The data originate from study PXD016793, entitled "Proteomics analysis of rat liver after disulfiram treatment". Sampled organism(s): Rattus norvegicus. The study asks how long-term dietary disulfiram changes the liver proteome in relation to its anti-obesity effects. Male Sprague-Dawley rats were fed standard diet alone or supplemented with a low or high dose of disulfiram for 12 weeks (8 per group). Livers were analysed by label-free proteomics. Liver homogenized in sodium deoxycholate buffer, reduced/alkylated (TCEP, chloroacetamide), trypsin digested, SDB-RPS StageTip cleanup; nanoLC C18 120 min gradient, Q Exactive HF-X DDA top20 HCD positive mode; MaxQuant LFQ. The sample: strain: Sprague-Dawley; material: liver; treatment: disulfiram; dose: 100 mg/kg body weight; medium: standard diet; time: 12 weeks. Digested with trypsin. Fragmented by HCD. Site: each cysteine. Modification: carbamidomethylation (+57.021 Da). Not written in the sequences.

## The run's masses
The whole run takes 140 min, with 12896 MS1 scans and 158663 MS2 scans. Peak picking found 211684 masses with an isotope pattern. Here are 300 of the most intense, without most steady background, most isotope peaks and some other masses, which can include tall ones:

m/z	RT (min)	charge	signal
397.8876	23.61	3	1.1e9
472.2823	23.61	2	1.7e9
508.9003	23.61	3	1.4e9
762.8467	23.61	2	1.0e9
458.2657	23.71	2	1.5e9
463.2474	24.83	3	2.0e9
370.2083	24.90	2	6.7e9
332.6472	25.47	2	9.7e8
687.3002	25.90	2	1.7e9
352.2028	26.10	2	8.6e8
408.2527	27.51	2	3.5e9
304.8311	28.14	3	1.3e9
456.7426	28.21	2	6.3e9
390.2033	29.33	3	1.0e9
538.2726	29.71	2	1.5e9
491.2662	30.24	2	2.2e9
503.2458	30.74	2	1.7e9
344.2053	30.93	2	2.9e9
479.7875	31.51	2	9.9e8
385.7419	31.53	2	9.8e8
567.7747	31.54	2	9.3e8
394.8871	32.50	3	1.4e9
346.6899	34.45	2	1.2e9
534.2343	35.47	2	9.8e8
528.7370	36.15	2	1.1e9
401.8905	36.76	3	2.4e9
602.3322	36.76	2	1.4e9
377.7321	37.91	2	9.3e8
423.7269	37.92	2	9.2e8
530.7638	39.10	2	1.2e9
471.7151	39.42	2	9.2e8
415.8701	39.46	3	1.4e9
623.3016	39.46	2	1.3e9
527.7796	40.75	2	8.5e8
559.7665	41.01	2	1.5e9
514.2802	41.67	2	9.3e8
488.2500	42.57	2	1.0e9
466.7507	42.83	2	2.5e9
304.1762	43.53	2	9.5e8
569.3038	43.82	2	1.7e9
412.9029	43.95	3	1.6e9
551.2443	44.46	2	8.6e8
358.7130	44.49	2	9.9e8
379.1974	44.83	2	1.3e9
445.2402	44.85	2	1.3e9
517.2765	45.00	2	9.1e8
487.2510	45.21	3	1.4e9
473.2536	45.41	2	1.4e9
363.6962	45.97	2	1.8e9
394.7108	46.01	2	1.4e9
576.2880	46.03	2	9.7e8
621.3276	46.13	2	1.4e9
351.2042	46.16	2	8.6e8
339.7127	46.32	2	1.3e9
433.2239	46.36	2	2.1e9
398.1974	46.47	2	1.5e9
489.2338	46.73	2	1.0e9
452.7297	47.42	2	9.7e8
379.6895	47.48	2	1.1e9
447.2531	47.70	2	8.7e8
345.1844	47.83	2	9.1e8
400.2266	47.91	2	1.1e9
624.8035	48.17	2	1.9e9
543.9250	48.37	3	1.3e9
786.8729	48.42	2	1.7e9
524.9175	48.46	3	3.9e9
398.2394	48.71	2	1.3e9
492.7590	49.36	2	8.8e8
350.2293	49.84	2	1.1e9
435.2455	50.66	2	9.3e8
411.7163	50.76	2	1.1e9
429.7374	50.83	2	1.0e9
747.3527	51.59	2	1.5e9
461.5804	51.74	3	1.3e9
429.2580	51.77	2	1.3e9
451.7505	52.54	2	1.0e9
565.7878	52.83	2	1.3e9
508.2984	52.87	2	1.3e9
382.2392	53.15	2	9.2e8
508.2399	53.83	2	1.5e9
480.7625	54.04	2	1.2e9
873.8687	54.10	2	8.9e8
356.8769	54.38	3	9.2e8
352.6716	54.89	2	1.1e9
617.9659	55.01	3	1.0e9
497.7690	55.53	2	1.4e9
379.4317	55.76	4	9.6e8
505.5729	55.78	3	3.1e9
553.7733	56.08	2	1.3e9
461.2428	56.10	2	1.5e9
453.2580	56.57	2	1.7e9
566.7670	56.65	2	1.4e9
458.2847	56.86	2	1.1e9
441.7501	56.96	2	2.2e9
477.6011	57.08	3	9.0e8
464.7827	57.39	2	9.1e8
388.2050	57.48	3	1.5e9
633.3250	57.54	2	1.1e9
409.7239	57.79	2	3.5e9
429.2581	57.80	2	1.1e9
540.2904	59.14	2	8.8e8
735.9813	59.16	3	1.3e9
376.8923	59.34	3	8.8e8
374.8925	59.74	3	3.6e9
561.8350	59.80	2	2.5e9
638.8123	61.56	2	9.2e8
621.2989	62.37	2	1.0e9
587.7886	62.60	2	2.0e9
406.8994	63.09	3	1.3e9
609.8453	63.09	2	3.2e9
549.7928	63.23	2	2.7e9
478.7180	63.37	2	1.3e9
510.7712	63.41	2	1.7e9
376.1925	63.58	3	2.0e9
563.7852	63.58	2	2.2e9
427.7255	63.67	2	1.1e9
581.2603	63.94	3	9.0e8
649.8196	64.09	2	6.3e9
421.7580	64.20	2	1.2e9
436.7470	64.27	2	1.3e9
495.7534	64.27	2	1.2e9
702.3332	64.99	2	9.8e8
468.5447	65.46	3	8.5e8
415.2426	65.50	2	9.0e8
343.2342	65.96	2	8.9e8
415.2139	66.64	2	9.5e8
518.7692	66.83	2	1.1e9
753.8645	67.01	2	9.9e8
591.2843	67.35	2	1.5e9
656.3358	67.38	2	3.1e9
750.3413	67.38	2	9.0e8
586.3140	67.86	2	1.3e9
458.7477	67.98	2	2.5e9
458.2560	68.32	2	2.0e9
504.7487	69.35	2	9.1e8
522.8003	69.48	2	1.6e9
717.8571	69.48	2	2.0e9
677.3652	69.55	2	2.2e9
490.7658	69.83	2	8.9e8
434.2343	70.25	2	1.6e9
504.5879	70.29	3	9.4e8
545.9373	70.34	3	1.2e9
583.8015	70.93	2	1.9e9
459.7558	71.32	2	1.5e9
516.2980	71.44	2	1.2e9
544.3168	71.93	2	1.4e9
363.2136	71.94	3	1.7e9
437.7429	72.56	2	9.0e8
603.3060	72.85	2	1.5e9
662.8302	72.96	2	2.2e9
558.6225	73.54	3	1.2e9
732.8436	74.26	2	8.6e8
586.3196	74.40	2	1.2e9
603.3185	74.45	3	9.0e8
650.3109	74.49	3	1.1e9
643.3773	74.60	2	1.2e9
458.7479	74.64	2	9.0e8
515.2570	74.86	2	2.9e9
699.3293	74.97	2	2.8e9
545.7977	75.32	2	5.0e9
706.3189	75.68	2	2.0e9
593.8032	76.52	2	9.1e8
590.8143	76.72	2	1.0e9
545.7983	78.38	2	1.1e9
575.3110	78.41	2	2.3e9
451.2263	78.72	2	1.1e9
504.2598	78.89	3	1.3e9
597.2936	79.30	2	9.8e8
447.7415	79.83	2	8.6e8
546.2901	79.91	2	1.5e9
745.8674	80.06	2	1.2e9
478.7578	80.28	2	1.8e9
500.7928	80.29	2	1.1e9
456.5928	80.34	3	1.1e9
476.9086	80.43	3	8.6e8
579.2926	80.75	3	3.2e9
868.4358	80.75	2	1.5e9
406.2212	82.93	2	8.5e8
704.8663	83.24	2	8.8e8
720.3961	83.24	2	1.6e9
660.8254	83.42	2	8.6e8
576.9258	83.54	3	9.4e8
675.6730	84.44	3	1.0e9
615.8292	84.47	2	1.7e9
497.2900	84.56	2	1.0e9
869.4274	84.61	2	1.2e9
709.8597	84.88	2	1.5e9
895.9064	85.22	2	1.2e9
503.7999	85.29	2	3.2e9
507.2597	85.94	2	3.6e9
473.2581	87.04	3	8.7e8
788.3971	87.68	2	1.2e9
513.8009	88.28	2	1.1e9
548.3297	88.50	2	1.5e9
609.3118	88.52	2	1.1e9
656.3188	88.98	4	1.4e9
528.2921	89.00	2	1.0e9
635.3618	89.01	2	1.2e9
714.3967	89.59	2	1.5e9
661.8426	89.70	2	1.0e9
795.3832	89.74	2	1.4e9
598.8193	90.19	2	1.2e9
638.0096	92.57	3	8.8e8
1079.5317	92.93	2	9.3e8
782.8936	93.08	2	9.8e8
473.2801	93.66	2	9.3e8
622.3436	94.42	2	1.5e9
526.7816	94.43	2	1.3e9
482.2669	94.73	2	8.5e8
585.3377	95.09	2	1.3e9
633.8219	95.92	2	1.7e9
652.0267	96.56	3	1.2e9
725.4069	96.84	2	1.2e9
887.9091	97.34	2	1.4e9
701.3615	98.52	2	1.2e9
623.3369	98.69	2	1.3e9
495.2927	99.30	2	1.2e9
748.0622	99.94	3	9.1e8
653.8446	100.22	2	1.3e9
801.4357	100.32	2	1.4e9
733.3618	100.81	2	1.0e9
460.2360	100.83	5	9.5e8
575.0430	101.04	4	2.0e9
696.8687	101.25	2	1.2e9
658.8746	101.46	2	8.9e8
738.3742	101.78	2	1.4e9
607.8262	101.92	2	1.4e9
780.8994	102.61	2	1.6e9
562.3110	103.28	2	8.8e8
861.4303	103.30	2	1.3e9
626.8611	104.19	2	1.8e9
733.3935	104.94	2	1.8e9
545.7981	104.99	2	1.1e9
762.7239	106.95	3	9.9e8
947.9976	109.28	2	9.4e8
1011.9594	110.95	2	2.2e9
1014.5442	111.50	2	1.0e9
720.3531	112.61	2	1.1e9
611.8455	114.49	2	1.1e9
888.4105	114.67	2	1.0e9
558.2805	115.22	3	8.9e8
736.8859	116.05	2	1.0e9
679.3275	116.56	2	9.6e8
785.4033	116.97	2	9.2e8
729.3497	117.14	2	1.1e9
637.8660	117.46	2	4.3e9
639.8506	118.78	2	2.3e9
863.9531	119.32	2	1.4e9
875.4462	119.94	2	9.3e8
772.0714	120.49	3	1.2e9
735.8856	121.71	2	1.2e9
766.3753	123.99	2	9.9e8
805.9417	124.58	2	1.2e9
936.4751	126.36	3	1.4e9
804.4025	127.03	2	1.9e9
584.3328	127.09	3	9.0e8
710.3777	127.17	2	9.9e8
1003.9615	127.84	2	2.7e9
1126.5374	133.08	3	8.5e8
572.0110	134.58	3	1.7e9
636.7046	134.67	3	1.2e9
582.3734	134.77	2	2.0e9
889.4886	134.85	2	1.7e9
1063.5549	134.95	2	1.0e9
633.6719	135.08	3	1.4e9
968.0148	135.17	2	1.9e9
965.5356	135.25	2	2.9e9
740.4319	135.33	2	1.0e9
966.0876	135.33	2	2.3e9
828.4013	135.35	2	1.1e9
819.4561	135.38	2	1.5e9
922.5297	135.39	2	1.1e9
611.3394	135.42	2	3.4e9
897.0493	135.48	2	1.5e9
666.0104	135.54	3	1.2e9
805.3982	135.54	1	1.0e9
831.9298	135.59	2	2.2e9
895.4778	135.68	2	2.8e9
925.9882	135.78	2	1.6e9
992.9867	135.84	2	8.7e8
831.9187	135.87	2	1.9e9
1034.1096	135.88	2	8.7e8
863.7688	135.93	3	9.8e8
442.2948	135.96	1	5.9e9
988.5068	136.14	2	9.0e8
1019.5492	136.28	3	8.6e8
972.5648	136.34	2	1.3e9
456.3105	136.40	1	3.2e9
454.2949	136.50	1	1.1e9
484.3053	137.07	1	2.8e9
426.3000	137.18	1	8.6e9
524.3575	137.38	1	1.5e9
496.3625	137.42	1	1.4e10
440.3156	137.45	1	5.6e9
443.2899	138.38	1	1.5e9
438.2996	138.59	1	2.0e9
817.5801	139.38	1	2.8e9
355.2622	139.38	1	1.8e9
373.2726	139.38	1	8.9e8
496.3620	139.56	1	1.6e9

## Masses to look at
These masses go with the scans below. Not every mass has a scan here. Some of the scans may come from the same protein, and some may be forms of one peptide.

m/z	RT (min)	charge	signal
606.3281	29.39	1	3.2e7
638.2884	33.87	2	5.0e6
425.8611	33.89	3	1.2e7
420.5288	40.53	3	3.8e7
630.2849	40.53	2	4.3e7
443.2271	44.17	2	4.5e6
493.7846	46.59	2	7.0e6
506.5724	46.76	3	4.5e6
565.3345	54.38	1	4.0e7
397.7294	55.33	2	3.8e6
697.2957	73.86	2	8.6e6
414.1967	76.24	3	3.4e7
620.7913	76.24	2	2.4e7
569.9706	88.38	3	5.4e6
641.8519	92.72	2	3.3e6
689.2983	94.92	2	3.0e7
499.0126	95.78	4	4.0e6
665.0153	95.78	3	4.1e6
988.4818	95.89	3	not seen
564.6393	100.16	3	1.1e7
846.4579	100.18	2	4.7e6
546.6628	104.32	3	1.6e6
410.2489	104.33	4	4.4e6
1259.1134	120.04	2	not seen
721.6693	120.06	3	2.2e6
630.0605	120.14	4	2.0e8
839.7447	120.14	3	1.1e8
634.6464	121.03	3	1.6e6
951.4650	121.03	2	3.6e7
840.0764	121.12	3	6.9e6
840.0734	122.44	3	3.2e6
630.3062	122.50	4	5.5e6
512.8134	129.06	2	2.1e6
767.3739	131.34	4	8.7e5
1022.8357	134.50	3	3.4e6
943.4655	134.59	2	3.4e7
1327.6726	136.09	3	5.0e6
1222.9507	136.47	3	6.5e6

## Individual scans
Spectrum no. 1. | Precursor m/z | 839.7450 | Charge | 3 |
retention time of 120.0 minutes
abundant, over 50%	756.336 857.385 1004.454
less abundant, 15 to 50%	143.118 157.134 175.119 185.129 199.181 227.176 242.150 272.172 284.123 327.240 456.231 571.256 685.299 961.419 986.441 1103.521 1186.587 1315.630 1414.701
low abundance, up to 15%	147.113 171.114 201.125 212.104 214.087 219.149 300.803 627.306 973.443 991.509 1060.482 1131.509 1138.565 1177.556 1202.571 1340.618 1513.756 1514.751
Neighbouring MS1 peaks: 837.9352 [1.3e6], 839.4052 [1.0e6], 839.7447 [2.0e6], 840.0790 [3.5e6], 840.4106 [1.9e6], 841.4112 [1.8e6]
Ion assignments: 1004.454 (y9); 857.385 (y8); 756.336 (y7); 1315.630 (b12); 456.231 (y4); 1414.701 (b13); 242.150 (b3); 685.299 (y6); 175.119 (y1); 157.134 (a2); 1103.521 (y10); 185.129 (b2); 571.256 (y5); 986.441 (y9-H2O); 1186.587 (b11); 143.118 (LG-CO internal); 1514.751 (b14 13C); 201.125 (IS internal); 1513.756 (b14); 171.114 (LG internal)
Putative peptide: ALGISPFHEYAEVVFTANDSGHR (99%)

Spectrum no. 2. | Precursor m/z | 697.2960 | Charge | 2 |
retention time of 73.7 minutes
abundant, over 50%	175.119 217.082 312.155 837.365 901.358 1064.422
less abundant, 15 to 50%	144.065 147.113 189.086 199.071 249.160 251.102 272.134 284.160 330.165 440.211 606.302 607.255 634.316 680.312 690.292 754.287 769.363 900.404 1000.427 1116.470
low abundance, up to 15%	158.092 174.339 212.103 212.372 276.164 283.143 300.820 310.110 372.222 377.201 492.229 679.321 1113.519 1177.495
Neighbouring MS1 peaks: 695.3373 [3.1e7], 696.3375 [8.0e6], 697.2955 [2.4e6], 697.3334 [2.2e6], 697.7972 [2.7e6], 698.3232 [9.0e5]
Ion assignments: 312.155 (b3-H2O); 901.358 (y7); 217.082 (b2); 837.365 (y7-CH4SO); 1064.422 (y8); 199.071 (b2-H2O); 1000.427 (y8-CH4SO); 189.086 (a2); 147.113 (y1); 754.287 (y6); 330.165 (b3); 607.255 (y5); 690.292 (y6-CH4SO); 377.201 (y3); 492.229 (y4); 1177.495 (y9)
Putative peptide: DTLYFM[Oxidation]DDTEK (99%)

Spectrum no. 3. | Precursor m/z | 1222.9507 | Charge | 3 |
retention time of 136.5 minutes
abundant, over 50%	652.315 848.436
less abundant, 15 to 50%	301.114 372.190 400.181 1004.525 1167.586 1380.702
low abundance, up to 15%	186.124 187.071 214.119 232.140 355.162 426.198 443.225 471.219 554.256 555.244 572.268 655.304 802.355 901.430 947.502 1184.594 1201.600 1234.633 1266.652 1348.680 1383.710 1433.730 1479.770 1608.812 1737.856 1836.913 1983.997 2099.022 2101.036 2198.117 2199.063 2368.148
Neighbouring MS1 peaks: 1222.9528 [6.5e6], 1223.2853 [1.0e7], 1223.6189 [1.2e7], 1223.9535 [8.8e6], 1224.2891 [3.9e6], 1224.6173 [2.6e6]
Ion assignments: 848.436 (y8); 652.315 (y6); 301.114 (b3); 1167.586 (y11); 1004.525 (y10); 1380.702 (y13); 372.190 (a4); 400.181 (b4); 1737.856 (y16); 187.071 (b2); 471.219 (b5); 186.124 (NV-CO internal); 2099.022 (y19); 1608.812 (y15); 1479.770 (y14); 572.268 (b6); 1266.652 (y12); 232.140 (y2); 1383.710 (y26++); 214.119 (NV internal); 655.304 (b7-H2O); 947.502 (y9); 1983.997 (y18); 1836.913 (y17); 1184.594 (y22++); 443.225 (a5); 555.244 (b6-NH3); 802.355 (b8); 901.430 (b9); 554.256 (b6-H2O)
Putative peptide: GENVATTEVADIVGLVDFVEEVNVYGVPVPGHEGR (99%)

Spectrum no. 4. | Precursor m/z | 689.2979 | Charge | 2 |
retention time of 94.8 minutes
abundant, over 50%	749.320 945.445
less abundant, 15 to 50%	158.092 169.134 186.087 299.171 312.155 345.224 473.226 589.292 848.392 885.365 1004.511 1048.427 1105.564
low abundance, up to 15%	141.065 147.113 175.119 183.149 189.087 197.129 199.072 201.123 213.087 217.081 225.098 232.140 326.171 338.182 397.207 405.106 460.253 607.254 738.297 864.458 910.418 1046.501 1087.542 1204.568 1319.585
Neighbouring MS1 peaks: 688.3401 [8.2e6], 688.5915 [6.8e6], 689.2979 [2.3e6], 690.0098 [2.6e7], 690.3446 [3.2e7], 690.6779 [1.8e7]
Compared with scan 2, the neutral mass is about 16.00 Da lighter. Recurring here: that scan's b2, y1 and y5. Shifted by that mass: that scan's y6 to 738.297, y7 to 885.365, y8 to 1048.427.
Ion assignments: 885.365 (y7); 1048.427 (y8); 312.155 (b3-H2O); 738.297 (y6); 199.072 (b2-H2O); 217.081 (b2); 147.113 (y1); 189.087 (a2); 607.254 (y5)
Putative peptide: DTLYFMDDTEK (99%)
Looks chimeric with: NALISHLDGTTPVCEDIGR (3+, m/z 690.01): 175.119 (y1); 186.087 (b2); 232.140 (y2); 299.171 (b3); 345.224 (y3); 460.253 (y4); 589.292 (y5); 749.320 (y6); 848.392 (y7); 864.458 (b8); 945.445 (y8); 1204.568 (y11); 1319.585 (y12)

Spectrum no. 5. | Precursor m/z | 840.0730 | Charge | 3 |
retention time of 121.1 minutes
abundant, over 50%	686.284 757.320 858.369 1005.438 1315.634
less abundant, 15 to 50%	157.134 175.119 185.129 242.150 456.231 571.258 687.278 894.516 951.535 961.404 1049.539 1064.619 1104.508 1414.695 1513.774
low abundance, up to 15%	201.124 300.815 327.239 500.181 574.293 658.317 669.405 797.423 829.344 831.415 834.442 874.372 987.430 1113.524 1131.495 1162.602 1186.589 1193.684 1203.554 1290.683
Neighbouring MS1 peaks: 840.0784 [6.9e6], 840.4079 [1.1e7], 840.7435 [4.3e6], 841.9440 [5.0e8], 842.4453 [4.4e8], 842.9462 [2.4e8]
Compared with scan 1, the neutral mass is about 0.98 Da heavier. Recurring here: scan 1's b3, b11, b12, b13, b14, y1, y4 and y5. Moved by the same mass: that scan's y6 to 686.284, y7 to 757.320, y8 to 858.369, y9 to 1005.438, y10 to 1104.508.
Ion assignments: 1005.438 (y9); 858.369 (y8); 757.320 (y7); 686.284 (y6); 1315.634 (b12); 1414.695 (b13); 456.231 (y4); 571.258 (y5); 1104.508 (y10); 175.119 (y1); 242.150 (b3); 157.134 (a2); 185.129 (b2); 1513.774 (b14); 1186.589 (b11); 201.124 (IS internal); 658.317 (b12++); 987.430 (y9-H2O)
Putative peptide: ALGISPFHEYAEVVFTAN[Deamidated]DSGHR (99%)

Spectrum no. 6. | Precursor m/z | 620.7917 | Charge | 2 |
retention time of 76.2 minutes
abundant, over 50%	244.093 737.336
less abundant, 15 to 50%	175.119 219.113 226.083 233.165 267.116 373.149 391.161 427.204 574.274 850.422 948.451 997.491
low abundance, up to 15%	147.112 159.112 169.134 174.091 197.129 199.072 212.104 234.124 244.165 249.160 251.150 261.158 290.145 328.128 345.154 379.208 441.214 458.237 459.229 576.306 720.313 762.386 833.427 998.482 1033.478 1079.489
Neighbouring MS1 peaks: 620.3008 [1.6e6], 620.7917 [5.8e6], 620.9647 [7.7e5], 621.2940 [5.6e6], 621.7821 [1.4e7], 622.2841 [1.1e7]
Ion assignments: 737.336 (y5); 244.093 (b2); 574.274 (y4); 175.119 (y1); 850.422 (y6); 226.083 (b2-H2O); 391.161 (b3); 373.149 (b3-H2O); 997.491 (y7); 427.204 (y3); 233.165 (FI-CO internal); 290.145 (y2); 261.158 (FI internal); 720.313 (y5-NH3)
Putative peptide: ENFIYFHDR (99%)
Looks chimeric with: YMDAWNTVSR (2+, m/z 621.78): 576.306 (y5); 762.386 (y6); 833.427 (y7); 948.451 (y8); 1079.489 (y9)

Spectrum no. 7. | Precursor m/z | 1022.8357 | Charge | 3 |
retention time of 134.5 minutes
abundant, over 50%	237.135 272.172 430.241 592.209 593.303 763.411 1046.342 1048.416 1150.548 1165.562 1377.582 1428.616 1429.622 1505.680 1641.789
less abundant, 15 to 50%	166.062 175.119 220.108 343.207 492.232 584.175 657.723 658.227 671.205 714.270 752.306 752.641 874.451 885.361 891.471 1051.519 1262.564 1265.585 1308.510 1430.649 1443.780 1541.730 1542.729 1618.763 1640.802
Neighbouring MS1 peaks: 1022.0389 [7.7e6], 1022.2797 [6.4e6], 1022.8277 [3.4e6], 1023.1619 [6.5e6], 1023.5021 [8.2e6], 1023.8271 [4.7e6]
Ion assignments: 1377.582 (y11); 1165.562 (b10); 1048.416 (y8); 1505.680 (y12); 885.361 (y7); 1262.564 (y10); 492.232 (y4); 1051.519 (b9); 1618.763 (y13)
Putative peptide: KVTLM[Oxidation]EEGFNPSVIKDTLYFMDDTEK (90%)

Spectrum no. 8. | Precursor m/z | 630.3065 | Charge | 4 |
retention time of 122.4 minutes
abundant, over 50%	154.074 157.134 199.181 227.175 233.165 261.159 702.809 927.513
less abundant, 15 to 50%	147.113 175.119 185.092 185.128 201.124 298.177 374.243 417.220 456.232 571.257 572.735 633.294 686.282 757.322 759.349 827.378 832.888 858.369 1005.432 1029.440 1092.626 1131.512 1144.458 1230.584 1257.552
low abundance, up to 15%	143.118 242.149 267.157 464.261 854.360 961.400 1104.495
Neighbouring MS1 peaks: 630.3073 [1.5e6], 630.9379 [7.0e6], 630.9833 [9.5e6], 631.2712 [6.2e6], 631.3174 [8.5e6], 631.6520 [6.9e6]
The same neutral mass as scan 5, in a different charge state. Recurring here: scan 5's y1, y4, y5, y6, y7, y8, y9 and y10.
Ion assignments: 157.134 (a2); 1005.432 (y9); 858.369 (y8); 757.322 (y7); 686.282 (y6); 185.128 (b2); 456.232 (y4); 298.177 (ISP internal); 175.119 (y1); 571.257 (y5); 242.149 (b3); 1104.495 (y10)
Putative peptide: ALGISPFHEYAEVVFTAN[Deamidated]DSGHR (90%)

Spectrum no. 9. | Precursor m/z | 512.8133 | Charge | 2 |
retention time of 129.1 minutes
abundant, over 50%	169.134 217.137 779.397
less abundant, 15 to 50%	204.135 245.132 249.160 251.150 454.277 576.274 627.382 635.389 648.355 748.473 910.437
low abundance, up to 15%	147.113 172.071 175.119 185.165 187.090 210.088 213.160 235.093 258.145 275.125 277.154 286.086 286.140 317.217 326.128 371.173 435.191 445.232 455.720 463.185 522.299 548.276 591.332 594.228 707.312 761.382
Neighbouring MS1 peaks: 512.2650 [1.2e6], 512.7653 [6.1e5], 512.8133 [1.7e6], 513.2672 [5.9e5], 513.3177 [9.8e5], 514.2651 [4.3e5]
Ion assignments: 249.160 (a2); 748.473 (y6); 635.389 (y5); 277.154 (b2); 522.299 (y4); 175.119 (y1)
Putative peptide: LYLLFTVR (90%)

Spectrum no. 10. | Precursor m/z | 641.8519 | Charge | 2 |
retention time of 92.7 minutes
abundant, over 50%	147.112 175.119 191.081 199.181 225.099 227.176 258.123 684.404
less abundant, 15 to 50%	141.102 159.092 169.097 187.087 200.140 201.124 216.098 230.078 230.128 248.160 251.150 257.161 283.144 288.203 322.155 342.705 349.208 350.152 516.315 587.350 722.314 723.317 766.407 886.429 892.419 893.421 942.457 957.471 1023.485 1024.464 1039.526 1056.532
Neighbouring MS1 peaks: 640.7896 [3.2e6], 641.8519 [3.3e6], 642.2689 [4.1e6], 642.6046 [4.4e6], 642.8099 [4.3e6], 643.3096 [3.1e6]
Ion assignments: 147.112 (y1); 225.099 (b2); 766.407 (b7); 257.161 (y2-H2O)
Putative peptide: HSLSLLDLEQK (35%); or LLVADKDFSFK (20%)

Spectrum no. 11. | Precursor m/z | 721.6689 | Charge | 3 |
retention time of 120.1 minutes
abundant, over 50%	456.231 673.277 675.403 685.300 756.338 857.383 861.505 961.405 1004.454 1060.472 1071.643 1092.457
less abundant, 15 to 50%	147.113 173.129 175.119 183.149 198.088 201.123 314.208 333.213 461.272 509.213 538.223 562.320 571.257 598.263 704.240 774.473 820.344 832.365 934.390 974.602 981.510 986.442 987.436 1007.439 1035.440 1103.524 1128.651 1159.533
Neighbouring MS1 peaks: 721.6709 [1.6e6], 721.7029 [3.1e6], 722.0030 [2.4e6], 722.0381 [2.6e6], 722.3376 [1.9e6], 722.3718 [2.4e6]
Relative to scan 1, this peptide measures about 354.23 Da lighter. Shared peaks include that scan's y1, y4, y5, y6, y7, y8, y9 and y10. Moved by the same mass: scan 1's b11 to 832.365 (b7 here), b12 to 961.405 (b8 here), b13 to 1060.472 (b9 here), b14 to 1159.533 (b10 here).
Ion assignments: 1004.454 (y9); 961.405 (b8); 1060.472 (b9); 857.383 (y8); 756.338 (y7); 685.300 (y6); 456.231 (y4); 1159.533 (b10); 175.119 (y1); 1103.524 (y10); 571.257 (y5); 832.365 (b7); 987.436 (y9-NH3); 598.263 (b5); 986.442 (y9-H2O)
Putative peptide: SPFHEYAEVVFTANDSGHR (99%)

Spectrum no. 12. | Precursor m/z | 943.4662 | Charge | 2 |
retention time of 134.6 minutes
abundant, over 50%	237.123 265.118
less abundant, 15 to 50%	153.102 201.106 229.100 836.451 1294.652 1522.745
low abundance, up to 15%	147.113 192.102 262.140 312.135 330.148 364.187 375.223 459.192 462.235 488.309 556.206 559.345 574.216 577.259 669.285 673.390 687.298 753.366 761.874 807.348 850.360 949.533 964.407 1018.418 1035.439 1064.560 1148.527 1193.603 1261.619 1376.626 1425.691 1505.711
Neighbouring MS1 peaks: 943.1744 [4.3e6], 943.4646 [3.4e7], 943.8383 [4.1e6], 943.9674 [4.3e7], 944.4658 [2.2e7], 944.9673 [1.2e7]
Ion assignments: 237.123 (a2); 265.118 (b2); 1522.745 (y13); 1294.652 (y11); 201.106 (PM-CO internal); 229.100 (PM internal); 836.451 (y7); 574.216 (PMTED internal); 375.223 (y3); 262.140 (y2); 1064.560 (y9); 1193.603 (y10); 673.390 (y6); 330.148 (PMT internal); 761.874 (y13++); 1425.691 (y12); 949.533 (y8); 147.113 (y1); 687.298 (PMTEDI internal); 364.187 (b3); 459.192 (PMTE internal); 488.309 (y4); 559.345 (y5); 312.135 (PMT-H2O internal); 753.366 (y13-NH3++); 462.235 (IYNA internal); 1505.711 (y13-NH3)
Putative peptide: TYVPMTEDIYNAIIDK (99%)

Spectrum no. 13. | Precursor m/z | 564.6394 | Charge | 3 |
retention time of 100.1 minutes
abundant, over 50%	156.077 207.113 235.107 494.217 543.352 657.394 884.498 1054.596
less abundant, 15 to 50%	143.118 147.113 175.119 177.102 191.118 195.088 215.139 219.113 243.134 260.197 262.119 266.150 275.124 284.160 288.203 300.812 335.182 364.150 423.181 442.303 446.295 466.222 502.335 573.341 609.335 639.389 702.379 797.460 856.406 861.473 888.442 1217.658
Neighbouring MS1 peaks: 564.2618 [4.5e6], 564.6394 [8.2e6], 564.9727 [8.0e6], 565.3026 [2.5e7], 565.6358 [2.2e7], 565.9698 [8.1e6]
Ion assignments: 543.352 (y5); 657.394 (y6); 147.113 (y1); 215.139 (y4-NH3++); 861.473 (y8); 284.160 (PSV internal); 888.442 (b8); 573.341 (b5); 442.303 (b4); 639.389 (y6-H2O); 260.197 (y2); 702.379 (b6); 446.295 (y4); 266.150 (PSV-H2O internal)
Putative peptide: KVTLMEEGFNPSVIK (99%)
Looks chimeric with: YAEIYGISSAHTLLR (3+, m/z 565.30): 175.119 (y1); 235.107 (b2); 288.203 (y2); 364.150 (b3); 502.335 (y4); 797.460 (y7); 884.498 (y8); 1054.596 (y10); 1217.658 (y11)

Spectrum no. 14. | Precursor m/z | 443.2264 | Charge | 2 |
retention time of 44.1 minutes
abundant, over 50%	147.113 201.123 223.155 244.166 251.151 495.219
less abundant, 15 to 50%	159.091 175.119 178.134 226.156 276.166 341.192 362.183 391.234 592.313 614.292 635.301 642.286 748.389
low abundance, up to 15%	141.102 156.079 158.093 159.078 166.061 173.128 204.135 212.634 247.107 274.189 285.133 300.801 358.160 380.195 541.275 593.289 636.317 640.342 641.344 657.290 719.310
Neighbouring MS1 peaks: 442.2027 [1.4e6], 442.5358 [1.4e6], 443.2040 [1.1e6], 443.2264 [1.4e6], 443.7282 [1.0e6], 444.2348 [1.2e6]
Ion assignments: 244.166 (y2); 147.113 (y1); 251.151 (b2); 223.155 (a2); 495.219 (b4); 642.286 (b5); 614.292 (a5); 226.156 (y2-H2O); 391.234 (y3); 748.389 (y6); 635.301 (y5); 362.183 (b3-H2O); 380.195 (b3); 358.160 (LED internal)
Putative peptide: HLEDFPK (99%)

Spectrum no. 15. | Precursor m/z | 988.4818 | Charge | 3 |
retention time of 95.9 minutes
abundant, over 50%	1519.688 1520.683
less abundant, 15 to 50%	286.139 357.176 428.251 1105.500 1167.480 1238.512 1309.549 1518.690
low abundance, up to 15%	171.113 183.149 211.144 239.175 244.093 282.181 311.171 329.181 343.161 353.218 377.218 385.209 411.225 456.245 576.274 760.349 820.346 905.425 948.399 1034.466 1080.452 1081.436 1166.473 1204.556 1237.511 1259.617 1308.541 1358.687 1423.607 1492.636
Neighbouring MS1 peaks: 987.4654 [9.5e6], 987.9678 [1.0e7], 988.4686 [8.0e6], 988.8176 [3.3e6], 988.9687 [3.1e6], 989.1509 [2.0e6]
Ion assignments: no assignments
Putative peptide: unidentified

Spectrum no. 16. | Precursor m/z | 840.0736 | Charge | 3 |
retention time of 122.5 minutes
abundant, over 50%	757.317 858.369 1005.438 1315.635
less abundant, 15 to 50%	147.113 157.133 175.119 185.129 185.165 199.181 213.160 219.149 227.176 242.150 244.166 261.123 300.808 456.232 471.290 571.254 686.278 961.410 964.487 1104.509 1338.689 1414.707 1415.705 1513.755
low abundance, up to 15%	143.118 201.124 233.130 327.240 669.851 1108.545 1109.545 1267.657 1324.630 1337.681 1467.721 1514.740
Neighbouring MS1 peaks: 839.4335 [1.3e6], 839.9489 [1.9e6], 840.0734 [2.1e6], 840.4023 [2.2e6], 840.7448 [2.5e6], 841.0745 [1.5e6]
The same precursor as scan 5. Shared peaks include scan 5's y1, y4, y5, y6, y7, y8, y9 and y10.
Ion assignments: 1005.438 (y9); 858.369 (y8); 1315.635 (b12); 757.317 (y7); 1104.509 (y10); 175.119 (y1); 456.232 (y4); 242.150 (b3); 1415.705 (b13 13C); 1414.707 (b13); 157.133 (a2); 686.278 (y6); 185.129 (b2); 571.254 (y5); 1513.755 (b14); 201.124 (IS internal)
Putative peptide: ALGISPFHEYAEVVFTAN[Deamidated]DSGHR (98%)

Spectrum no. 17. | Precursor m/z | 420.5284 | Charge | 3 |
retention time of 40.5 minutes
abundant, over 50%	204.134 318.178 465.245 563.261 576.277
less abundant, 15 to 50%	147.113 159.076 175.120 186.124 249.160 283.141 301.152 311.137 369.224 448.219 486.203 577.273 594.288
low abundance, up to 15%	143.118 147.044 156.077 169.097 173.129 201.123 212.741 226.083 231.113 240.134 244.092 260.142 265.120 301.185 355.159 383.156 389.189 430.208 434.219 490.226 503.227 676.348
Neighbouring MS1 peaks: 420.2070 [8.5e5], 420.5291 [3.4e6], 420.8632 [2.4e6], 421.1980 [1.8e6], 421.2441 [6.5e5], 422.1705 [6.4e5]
Ion assignments: 204.134 (y2); 465.245 (y4); 576.277 (y5-H2O); 318.178 (y3); 147.113 (y1); 594.288 (y5); 301.152 (y3-NH3); 186.124 (y2-H2O); 448.219 (y4-NH3); 486.203 (b4-NH3); 244.092 (EN internal); 389.189 (b3); 503.227 (b4); 260.142 (b2); 226.083 (EN-H2O internal)
Putative peptide: MKENYEFNGK (99%)

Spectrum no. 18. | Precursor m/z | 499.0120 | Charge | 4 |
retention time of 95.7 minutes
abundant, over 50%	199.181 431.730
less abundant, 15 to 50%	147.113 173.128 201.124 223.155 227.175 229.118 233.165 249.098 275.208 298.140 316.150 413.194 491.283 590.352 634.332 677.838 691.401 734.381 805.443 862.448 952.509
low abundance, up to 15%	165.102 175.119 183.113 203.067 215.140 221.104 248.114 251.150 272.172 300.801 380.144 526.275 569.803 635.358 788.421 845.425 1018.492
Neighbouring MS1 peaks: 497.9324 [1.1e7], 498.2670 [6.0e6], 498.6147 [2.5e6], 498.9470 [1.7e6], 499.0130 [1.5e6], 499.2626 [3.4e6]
Ion assignments: 431.730 (y7++); 677.838 (y11++); 233.165 (a2); 862.448 (y7); 634.332 (y10++); 734.381 (y12++); 413.194 (FQH internal); 526.275 (b4); 175.119 (y1); 845.425 (y7-NH3); 272.172 (y2); 569.803 (y9++); 380.144 (SEY internal); 1018.492 (b8)
Putative peptide: LFQHISEYLPSYSRPR (99%)
Looks chimeric with: IIDSLFNTVTDKK (3+, m/z 498.61): 147.113 (y1); 227.175 (b2); 275.208 (y2); 491.283 (y4); 590.352 (y5); 691.401 (y6); 805.443 (y7); 952.509 (y8)

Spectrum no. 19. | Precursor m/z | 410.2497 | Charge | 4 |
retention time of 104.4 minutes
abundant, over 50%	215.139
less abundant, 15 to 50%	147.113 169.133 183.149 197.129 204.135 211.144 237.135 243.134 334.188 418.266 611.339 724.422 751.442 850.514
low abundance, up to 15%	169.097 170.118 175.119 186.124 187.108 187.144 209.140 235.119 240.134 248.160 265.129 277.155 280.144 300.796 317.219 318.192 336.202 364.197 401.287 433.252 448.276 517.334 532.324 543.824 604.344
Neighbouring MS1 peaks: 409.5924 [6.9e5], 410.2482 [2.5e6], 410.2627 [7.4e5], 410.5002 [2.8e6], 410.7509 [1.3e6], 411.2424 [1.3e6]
Ion assignments: 215.139 (a2); 183.149 (IP-CO internal); 197.129 (PV internal); 169.133 (PV-CO internal); 204.135 (y2); 237.135 (VH internal); 751.442 (y7); 243.134 (b2); 147.113 (y1); 334.188 (PVH internal); 211.144 (IP internal); 418.266 (y4); 850.514 (y8); 433.252 (PVHV internal); 517.334 (y5); 532.324 (PVHVV internal); 209.140 (VH-CO internal); 317.219 (y3); 543.824 (y10++); 336.202 (VHV internal); 187.108 (y2-NH3); 235.119 (PH internal); 186.124 (y2-H2O)
Putative peptide: IEIPVHVVPHVTIGK (99%)

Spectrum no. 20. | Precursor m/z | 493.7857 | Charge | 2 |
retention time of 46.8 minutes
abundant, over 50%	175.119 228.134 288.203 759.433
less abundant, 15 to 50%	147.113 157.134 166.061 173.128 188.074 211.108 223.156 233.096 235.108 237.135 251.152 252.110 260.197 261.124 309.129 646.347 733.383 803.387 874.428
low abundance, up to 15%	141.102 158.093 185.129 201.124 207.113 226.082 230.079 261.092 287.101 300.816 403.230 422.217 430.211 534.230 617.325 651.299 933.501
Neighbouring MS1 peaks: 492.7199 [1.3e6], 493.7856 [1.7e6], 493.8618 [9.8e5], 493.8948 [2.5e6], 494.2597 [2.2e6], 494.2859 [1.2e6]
Ion assignments: 759.433 (y7); 228.134 (b2); 147.113 (y1); 646.347 (y6); 211.108 (b2-NH3)
Putative peptide: VQLNTANVK (90%)

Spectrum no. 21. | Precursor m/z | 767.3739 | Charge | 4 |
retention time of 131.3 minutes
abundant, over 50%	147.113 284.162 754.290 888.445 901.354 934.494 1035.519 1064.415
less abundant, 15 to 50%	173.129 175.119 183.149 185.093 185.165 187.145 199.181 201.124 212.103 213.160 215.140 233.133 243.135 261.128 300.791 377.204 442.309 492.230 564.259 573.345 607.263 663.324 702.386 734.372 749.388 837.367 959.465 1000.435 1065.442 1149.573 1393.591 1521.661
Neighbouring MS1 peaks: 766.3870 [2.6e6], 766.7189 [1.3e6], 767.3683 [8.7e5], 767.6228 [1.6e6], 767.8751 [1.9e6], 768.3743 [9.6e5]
Against scan 2, this peptide measures about 1672.89 Da heavier. Shared peaks include that scan's y1, y3, y4, y5, y6, y7 and y8.
Ion assignments: 888.445 (b8); 901.354 (y7); 1064.415 (y8); 754.290 (y6); 1035.519 (b9); 284.162 (PSV internal); 147.113 (y1); 1393.591 (y11); 702.386 (b6); 1149.573 (b10); 201.124 (VT internal); 215.140 (TL internal); 607.263 (y5); 573.345 (b5); 959.465 (y16++); 377.204 (y3); 837.367 (y7-CH4SO); 185.093 (PS internal); 173.129 (VT-CO internal); 187.145 (TL-CO internal); 212.103 (NP internal); 213.160 (VI internal); 185.165 (VI-CO internal); 1521.661 (y12); 442.309 (b4); 492.230 (y4)
Putative peptide: KVTLMEEGFNPSVIKDTLYFM[Oxidation]DDTEK (99%)

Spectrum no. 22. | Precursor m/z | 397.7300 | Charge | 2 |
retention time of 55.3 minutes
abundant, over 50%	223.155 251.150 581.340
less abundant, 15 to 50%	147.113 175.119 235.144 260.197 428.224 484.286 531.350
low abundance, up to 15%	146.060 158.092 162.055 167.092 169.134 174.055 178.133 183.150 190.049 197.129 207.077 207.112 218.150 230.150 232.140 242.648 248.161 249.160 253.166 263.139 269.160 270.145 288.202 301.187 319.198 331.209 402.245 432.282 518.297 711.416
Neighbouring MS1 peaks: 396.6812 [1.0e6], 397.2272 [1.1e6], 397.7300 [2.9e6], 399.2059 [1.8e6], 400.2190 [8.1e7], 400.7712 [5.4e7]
Ion assignments: no assignments
Putative peptide: unknown

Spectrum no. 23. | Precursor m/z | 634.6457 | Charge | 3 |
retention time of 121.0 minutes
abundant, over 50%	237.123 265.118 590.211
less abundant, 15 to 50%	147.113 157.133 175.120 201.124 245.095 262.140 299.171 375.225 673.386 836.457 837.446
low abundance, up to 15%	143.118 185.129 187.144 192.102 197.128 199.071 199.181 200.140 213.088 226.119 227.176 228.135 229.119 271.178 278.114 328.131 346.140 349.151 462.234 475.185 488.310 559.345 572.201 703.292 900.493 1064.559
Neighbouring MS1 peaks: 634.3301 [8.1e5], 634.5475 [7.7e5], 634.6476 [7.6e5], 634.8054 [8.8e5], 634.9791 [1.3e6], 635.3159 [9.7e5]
Relative to scan 12, this peptide measures about 16.00 Da heavier. The peaks in common include scan 12's y1, y2, y3, y4, y5, y6, y7 and y9.
Ion assignments: 237.123 (a2); 265.118 (b2); 590.211 (PM[Oxidation]TED internal); 836.457 (y7); 262.140 (y2); 375.225 (y3); 147.113 (y1); 245.095 (PM[Oxidation] internal); 201.124 (DI-CO internal); 673.386 (y6); 157.133 (AI-CO internal); 299.171 (NAI internal); 349.151 (YNA internal); 278.114 (YN internal); 1064.559 (y9); 488.310 (y4); 559.345 (y5); 229.119 (DI internal); 185.129 (AI internal); 197.128 (VP internal); 475.185 (PM[Oxidation]TE internal); 462.234 (IYNA internal); 199.181 (II-CO internal); 227.176 (II internal); 703.292 (PM[Oxidation]TEDI internal)
Putative peptide: TYVPM[Oxidation]TEDIYNAIIDK (99%)

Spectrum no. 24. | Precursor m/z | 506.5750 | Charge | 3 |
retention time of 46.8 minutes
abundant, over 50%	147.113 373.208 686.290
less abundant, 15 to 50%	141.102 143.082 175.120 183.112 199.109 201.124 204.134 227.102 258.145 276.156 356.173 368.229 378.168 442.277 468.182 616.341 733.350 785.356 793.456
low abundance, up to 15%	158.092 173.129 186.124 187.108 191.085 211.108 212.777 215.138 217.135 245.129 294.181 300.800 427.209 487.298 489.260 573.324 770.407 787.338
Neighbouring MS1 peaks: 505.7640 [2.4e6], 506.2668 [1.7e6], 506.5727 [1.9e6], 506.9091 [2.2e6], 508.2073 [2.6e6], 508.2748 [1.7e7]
Ion assignments: 373.208 (y3); 147.113 (y1); 686.290 (b7); 183.112 (TV-H2O internal); 201.124 (TV internal); 733.350 (y6); 356.173 (b3); 258.145 (y2-H2O); 276.156 (y2); 227.102 (PE internal); 199.109 (PE-CO internal); 785.356 (b8); 573.324 (y5); 427.209 (b4); 187.108 (y3++); 173.129 (TV-CO internal)
Putative peptide: FAHAGSDVCTVPEK (99%)

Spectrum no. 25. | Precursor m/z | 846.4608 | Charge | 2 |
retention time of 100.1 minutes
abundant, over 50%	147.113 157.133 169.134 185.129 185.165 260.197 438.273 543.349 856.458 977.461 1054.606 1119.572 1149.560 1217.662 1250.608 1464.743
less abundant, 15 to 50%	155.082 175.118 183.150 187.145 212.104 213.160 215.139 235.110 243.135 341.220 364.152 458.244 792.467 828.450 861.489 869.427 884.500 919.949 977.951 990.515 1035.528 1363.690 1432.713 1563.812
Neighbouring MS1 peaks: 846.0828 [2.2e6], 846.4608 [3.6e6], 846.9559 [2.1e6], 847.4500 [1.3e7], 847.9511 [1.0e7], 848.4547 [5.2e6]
Same neutral mass as scan 13, at another charge and at about the same time. The peaks in common include scan 13's y1, y2, y5 and y8.
Ion assignments: 1464.743 (y13); 1250.608 (y11); 543.349 (y5); 147.113 (y1); 1149.560 (b10); 1119.572 (y10); 260.197 (y2); 990.515 (y9); 861.489 (y8); 1363.690 (y12); 1035.528 (b9); 1432.713 (b13); 1563.812 (y14)
Putative peptide: KVTLMEEGFNPSVIK (90%)
Looks chimeric with: YAEIYGISSAHTLLR (2+, m/z 847.45): 175.118 (y1); 235.110 (b2); 364.152 (b3); 884.500 (y8); 1054.606 (y10); 1217.662 (y11)

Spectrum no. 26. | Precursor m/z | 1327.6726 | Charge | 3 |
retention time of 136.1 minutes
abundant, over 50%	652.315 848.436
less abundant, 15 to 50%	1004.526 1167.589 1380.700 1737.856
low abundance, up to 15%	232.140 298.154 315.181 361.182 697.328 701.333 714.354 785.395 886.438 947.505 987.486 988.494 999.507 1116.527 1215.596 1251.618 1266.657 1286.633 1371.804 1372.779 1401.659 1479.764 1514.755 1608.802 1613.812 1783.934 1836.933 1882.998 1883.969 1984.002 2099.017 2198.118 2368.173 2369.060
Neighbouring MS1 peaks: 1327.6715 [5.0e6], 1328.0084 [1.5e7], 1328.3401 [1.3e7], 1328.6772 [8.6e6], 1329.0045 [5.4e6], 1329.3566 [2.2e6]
Relative to scan 3, this peptide measures about 314.17 Da heavier. Recurring here: that scan's y12, y13, y14, y15, y16, y17, y18 and y19. Moved by the same mass: scan 3's b4 to 714.354 (b6 here), b5 to 785.395 (b7 here), b6 to 886.438 (b8 here), b8 to 1116.527 (b10 here), b9 to 1215.596 (b11 here).
Ion assignments: 848.436 (y8); 652.315 (y6); 1167.589 (y11); 1004.526 (y10); 1380.700 (y13); 1737.856 (y16); 1613.812 (b15); 1479.764 (y14); 1215.596 (b11); 1266.657 (y12); 298.154 (b2-NH3); 1514.755 (b14); 714.354 (b6); 947.505 (y9); 1608.802 (y15); 785.395 (b7); 1401.659 (b13); 2099.017 (y19); 232.140 (y2); 886.438 (b8); 1116.527 (b10); 361.182 (y3); 1783.934 (b17); 697.328 (b6-NH3); 1836.933 (y17); 1882.998 (b18); 1286.633 (b12); 701.333 (b13++); 999.507 (b19++); 315.181 (b2); 1984.002 (y18); 987.486 (b9); 1251.618 (b23++); 2368.173 (y22)
Putative peptide: WKGENVATTEVADIVGLVDFVEEVNVYGVPVPGHEGR (99%)

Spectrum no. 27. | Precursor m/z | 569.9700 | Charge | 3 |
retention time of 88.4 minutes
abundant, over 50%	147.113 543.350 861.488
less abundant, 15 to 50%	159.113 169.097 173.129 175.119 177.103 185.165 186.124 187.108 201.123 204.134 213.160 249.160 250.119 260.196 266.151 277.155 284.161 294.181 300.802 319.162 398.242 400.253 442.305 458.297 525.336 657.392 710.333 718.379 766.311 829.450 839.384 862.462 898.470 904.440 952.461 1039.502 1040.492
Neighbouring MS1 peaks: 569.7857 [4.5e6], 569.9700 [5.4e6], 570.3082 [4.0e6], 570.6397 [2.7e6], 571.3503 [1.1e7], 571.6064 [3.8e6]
Against scan 25, this peptide measures about 15.98 Da heavier. The peaks in common include that scan's y1, y2, y5 and y8.
Ion assignments: 543.350 (y5); 147.113 (y1); 861.488 (y8); 442.305 (b4); 657.392 (y6); 260.196 (y2); 284.161 (PSV internal); 904.440 (b8); 718.379 (b6); 525.336 (y5-H2O); 266.151 (PSV-H2O internal)
Putative peptide: KVTLM[Oxidation]EEGFNPSVIK (99%)

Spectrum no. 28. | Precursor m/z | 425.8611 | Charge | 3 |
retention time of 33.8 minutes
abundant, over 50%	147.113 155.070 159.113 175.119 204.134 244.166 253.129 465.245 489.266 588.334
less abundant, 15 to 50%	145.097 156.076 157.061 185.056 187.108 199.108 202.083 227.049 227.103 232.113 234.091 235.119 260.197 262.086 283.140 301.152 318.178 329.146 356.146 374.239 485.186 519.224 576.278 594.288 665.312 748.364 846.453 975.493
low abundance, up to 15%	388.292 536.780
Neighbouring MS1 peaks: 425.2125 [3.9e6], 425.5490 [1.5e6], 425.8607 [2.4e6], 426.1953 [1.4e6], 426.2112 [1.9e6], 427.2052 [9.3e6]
Compared with scan 17, the neutral mass is about 16.00 Da heavier. Shared peaks include scan 17's y1, y2, y3, y4 and y5. Shifted by that mass: that scan's b4 to 519.224.
Ion assignments: 147.113 (y1); 465.245 (y4); 204.134 (y2); 576.278 (y5-H2O); 318.178 (y3); 594.288 (y5); 187.108 (y2-NH3); 301.152 (y3-NH3); 519.224 (b4)
Putative peptide: M[Oxidation]KENYEFNGK (99%)

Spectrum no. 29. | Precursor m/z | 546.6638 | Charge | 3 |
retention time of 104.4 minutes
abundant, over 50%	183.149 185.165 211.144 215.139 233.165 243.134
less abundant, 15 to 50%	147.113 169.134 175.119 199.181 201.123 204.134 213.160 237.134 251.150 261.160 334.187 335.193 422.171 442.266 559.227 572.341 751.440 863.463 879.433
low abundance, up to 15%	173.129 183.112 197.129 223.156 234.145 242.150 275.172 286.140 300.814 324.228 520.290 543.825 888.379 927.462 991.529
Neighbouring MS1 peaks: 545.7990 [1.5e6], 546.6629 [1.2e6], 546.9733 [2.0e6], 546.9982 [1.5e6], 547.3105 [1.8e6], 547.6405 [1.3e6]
Same neutral mass as scan 19, in a different charge state and at about the same time. The peaks in common include scan 19's b2, y1, y2, y7 and y10++.
Ion assignments: 243.134 (b2); 215.139 (a2); 147.113 (y1); 204.134 (y2); 201.123 (y4-NH3++); 751.440 (y7); 334.187 (PVH internal); 543.825 (y10++)
Putative peptide: IEIPVHVVPHVTIGK (90%)

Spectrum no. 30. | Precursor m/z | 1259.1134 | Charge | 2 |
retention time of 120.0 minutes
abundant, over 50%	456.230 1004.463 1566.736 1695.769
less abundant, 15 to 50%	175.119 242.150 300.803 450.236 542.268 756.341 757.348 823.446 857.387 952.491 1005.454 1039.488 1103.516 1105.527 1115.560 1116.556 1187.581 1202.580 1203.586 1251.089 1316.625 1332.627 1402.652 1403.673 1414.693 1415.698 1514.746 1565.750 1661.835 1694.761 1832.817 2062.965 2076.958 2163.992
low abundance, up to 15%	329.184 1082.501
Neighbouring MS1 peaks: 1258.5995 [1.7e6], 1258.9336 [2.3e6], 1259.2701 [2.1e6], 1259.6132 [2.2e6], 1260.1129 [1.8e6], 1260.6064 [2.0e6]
The same neutral mass as scan 1, at another charge and at about the same time. Shared peaks include that scan's b3, b13, y1, y4, y7, y8, y9 and y10.
Ion assignments: 456.230 (y4); 1004.463 (y9); 175.119 (y1); 1103.516 (y10); 1565.750 (y14); 857.387 (y8); 1203.586 (y11 13C); 952.491 (b9); 1694.761 (y15); 823.446 (b8); 1116.556 (b10 13C); 1202.580 (y11); 1415.698 (b13 13C); 1402.652 (y13); 1115.560 (b10); 242.150 (b3); 1414.693 (b13); 756.341 (y7)
Putative peptide: ALGISPFHEYAEVVFTANDSGHR (99%)

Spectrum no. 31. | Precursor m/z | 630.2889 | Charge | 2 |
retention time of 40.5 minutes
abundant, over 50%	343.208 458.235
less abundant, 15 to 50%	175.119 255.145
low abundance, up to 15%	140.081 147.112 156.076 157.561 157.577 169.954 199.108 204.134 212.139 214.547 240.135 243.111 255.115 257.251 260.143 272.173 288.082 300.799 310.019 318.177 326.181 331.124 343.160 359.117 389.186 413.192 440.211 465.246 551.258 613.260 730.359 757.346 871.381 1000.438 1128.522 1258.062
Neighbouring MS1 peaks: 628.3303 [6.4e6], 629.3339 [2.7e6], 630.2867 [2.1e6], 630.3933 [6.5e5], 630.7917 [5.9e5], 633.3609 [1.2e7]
The same neutral mass as scan 17, in a different charge state and at about the same time. Recurring here: scan 17's b2, b3, y1, y2, y3 and y4.
Ion assignments: 1000.438 (y8); 871.381 (y7); 204.134 (y2); 147.112 (y1); 260.143 (b2); 318.177 (y3); 465.246 (y4); 1128.522 (y9); 757.346 (y6); 389.186 (b3)
Putative peptide: MKENYEFNGK (90%)

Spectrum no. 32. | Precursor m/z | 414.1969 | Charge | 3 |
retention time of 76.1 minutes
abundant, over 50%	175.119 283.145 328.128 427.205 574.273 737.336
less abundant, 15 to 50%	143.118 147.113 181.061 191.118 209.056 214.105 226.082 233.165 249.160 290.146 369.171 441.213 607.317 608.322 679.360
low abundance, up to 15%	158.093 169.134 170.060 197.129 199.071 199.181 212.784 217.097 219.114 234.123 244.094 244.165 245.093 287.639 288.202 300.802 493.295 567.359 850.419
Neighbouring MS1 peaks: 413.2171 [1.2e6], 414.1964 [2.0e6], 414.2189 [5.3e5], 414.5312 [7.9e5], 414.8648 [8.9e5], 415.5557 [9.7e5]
The same neutral mass as scan 6, at another charge and at about the same time. Recurring here: scan 6's b2, y1, y2, y3, y4, y5 and y6.
Ion assignments: 427.205 (y3); 175.119 (y1); 574.273 (y4); 737.336 (y5); 290.146 (y2); 369.171 (y5++); 214.105 (y3++); 226.082 (b2-H2O); 287.639 (y4++); 158.093 (y1-NH3); 850.419 (y6); 244.094 (b2)
Putative peptide: ENFIYFHDR (99%)

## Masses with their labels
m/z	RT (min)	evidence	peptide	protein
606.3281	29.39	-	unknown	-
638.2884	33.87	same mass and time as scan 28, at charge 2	M[Oxidation]KENYEFNGK	Slc27a2
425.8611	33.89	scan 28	M[Oxidation]KENYEFNGK	Slc27a2
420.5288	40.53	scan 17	MKENYEFNGK	Slc27a2
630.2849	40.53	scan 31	MKENYEFNGK	Slc27a2
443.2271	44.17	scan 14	HLEDFPK	Mrps31
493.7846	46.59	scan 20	VQLNTANVK	Mrps31
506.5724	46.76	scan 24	FAHAGSDVCTVPEK	Brcc3
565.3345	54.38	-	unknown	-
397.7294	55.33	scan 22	unknown	-
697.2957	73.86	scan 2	DTLYFM[Oxidation]DDTEK	Slc27a2
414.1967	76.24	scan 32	ENFIYFHDR	Slc27a2
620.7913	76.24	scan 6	ENFIYFHDR	Slc27a2
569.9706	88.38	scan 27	KVTLM[Oxidation]EEGFNPSVIK	Slc27a2
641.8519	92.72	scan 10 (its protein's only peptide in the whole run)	HSLSLLDLEQK (only a guess)	Pex3, if the peptide is right (rests on one peptide)
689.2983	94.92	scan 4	DTLYFMDDTEK	Slc27a2
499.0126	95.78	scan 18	LFQHISEYLPSYSRPR	Slc27a2
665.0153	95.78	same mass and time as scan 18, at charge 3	LFQHISEYLPSYSRPR	Slc27a2
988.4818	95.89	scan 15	unknown	-
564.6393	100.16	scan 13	KVTLMEEGFNPSVIK	Slc27a2
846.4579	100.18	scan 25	KVTLMEEGFNPSVIK	Slc27a2
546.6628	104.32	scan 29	IEIPVHVVPHVTIGK	Brcc3
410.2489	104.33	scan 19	IEIPVHVVPHVTIGK	Brcc3
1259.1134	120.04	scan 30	ALGISPFHEYAEVVFTANDSGHR	Ttr
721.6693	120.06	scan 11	SPFHEYAEVVFTANDSGHR	Ttr
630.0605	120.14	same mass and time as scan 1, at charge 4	ALGISPFHEYAEVVFTANDSGHR	Ttr
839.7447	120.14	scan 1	ALGISPFHEYAEVVFTANDSGHR	Ttr
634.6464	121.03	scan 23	TYVPM[Oxidation]TEDIYNAIIDK	Slc27a2
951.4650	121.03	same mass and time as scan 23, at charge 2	TYVPM[Oxidation]TEDIYNAIIDK	Slc27a2
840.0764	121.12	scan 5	ALGISPFHEYAEVVFTAN[Deamidated]DSGHR	Ttr
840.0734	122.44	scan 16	ALGISPFHEYAEVVFTAN[Deamidated]DSGHR	Ttr
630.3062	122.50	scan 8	ALGISPFHEYAEVVFTAN[Deamidated]DSGHR	Ttr
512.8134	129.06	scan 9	LYLLFTVR	Nudt7
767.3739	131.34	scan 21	KVTLMEEGFNPSVIKDTLYFM[Oxidation]DDTEK	Slc27a2
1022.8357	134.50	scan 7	KVTLM[Oxidation]EEGFNPSVIKDTLYFMDDTEK	Slc27a2
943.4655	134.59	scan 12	TYVPMTEDIYNAIIDK	Slc27a2
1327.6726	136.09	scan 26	WKGENVATTEVADIVGLVDFVEEVNVYGVPVPGHEGR	Slc27a2
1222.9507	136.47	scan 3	GENVATTEVADIVGLVDFVEEVNVYGVPVPGHEGR	Slc27a2

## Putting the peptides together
- Scans 1, 5, 8, 11, 16 and 30: 2 peptides of Transthyretin (Ttr, P02767). These scans cover residues 101-123 of its 147 residues.
- Scans 2, 3, 4, 6, 7, 12, 13, 17, 18, 21, 23, 25, 26, 27, 28, 31 and 32: 9 peptides of Long-chain fatty acid transport protein 2 (Slc27a2, P97524). These scans cover residues 472-480, 487-523, 531-540, 542-557 and 575-616 of its 620 residues.
- Scans 14 and 20: 2 peptides of Small ribosomal subunit protein mS31 (Mrps31, B0BN56). These scans cover residues 99-107 and 328-334 of its 387 residues.
- Scans 19, 24 and 29: 2 peptides of Lys-63-specific deubiquitinase BRCC36 (Brcc3, B2RYM5). These scans cover residues 52-65 and 187-201 of its 291 residues.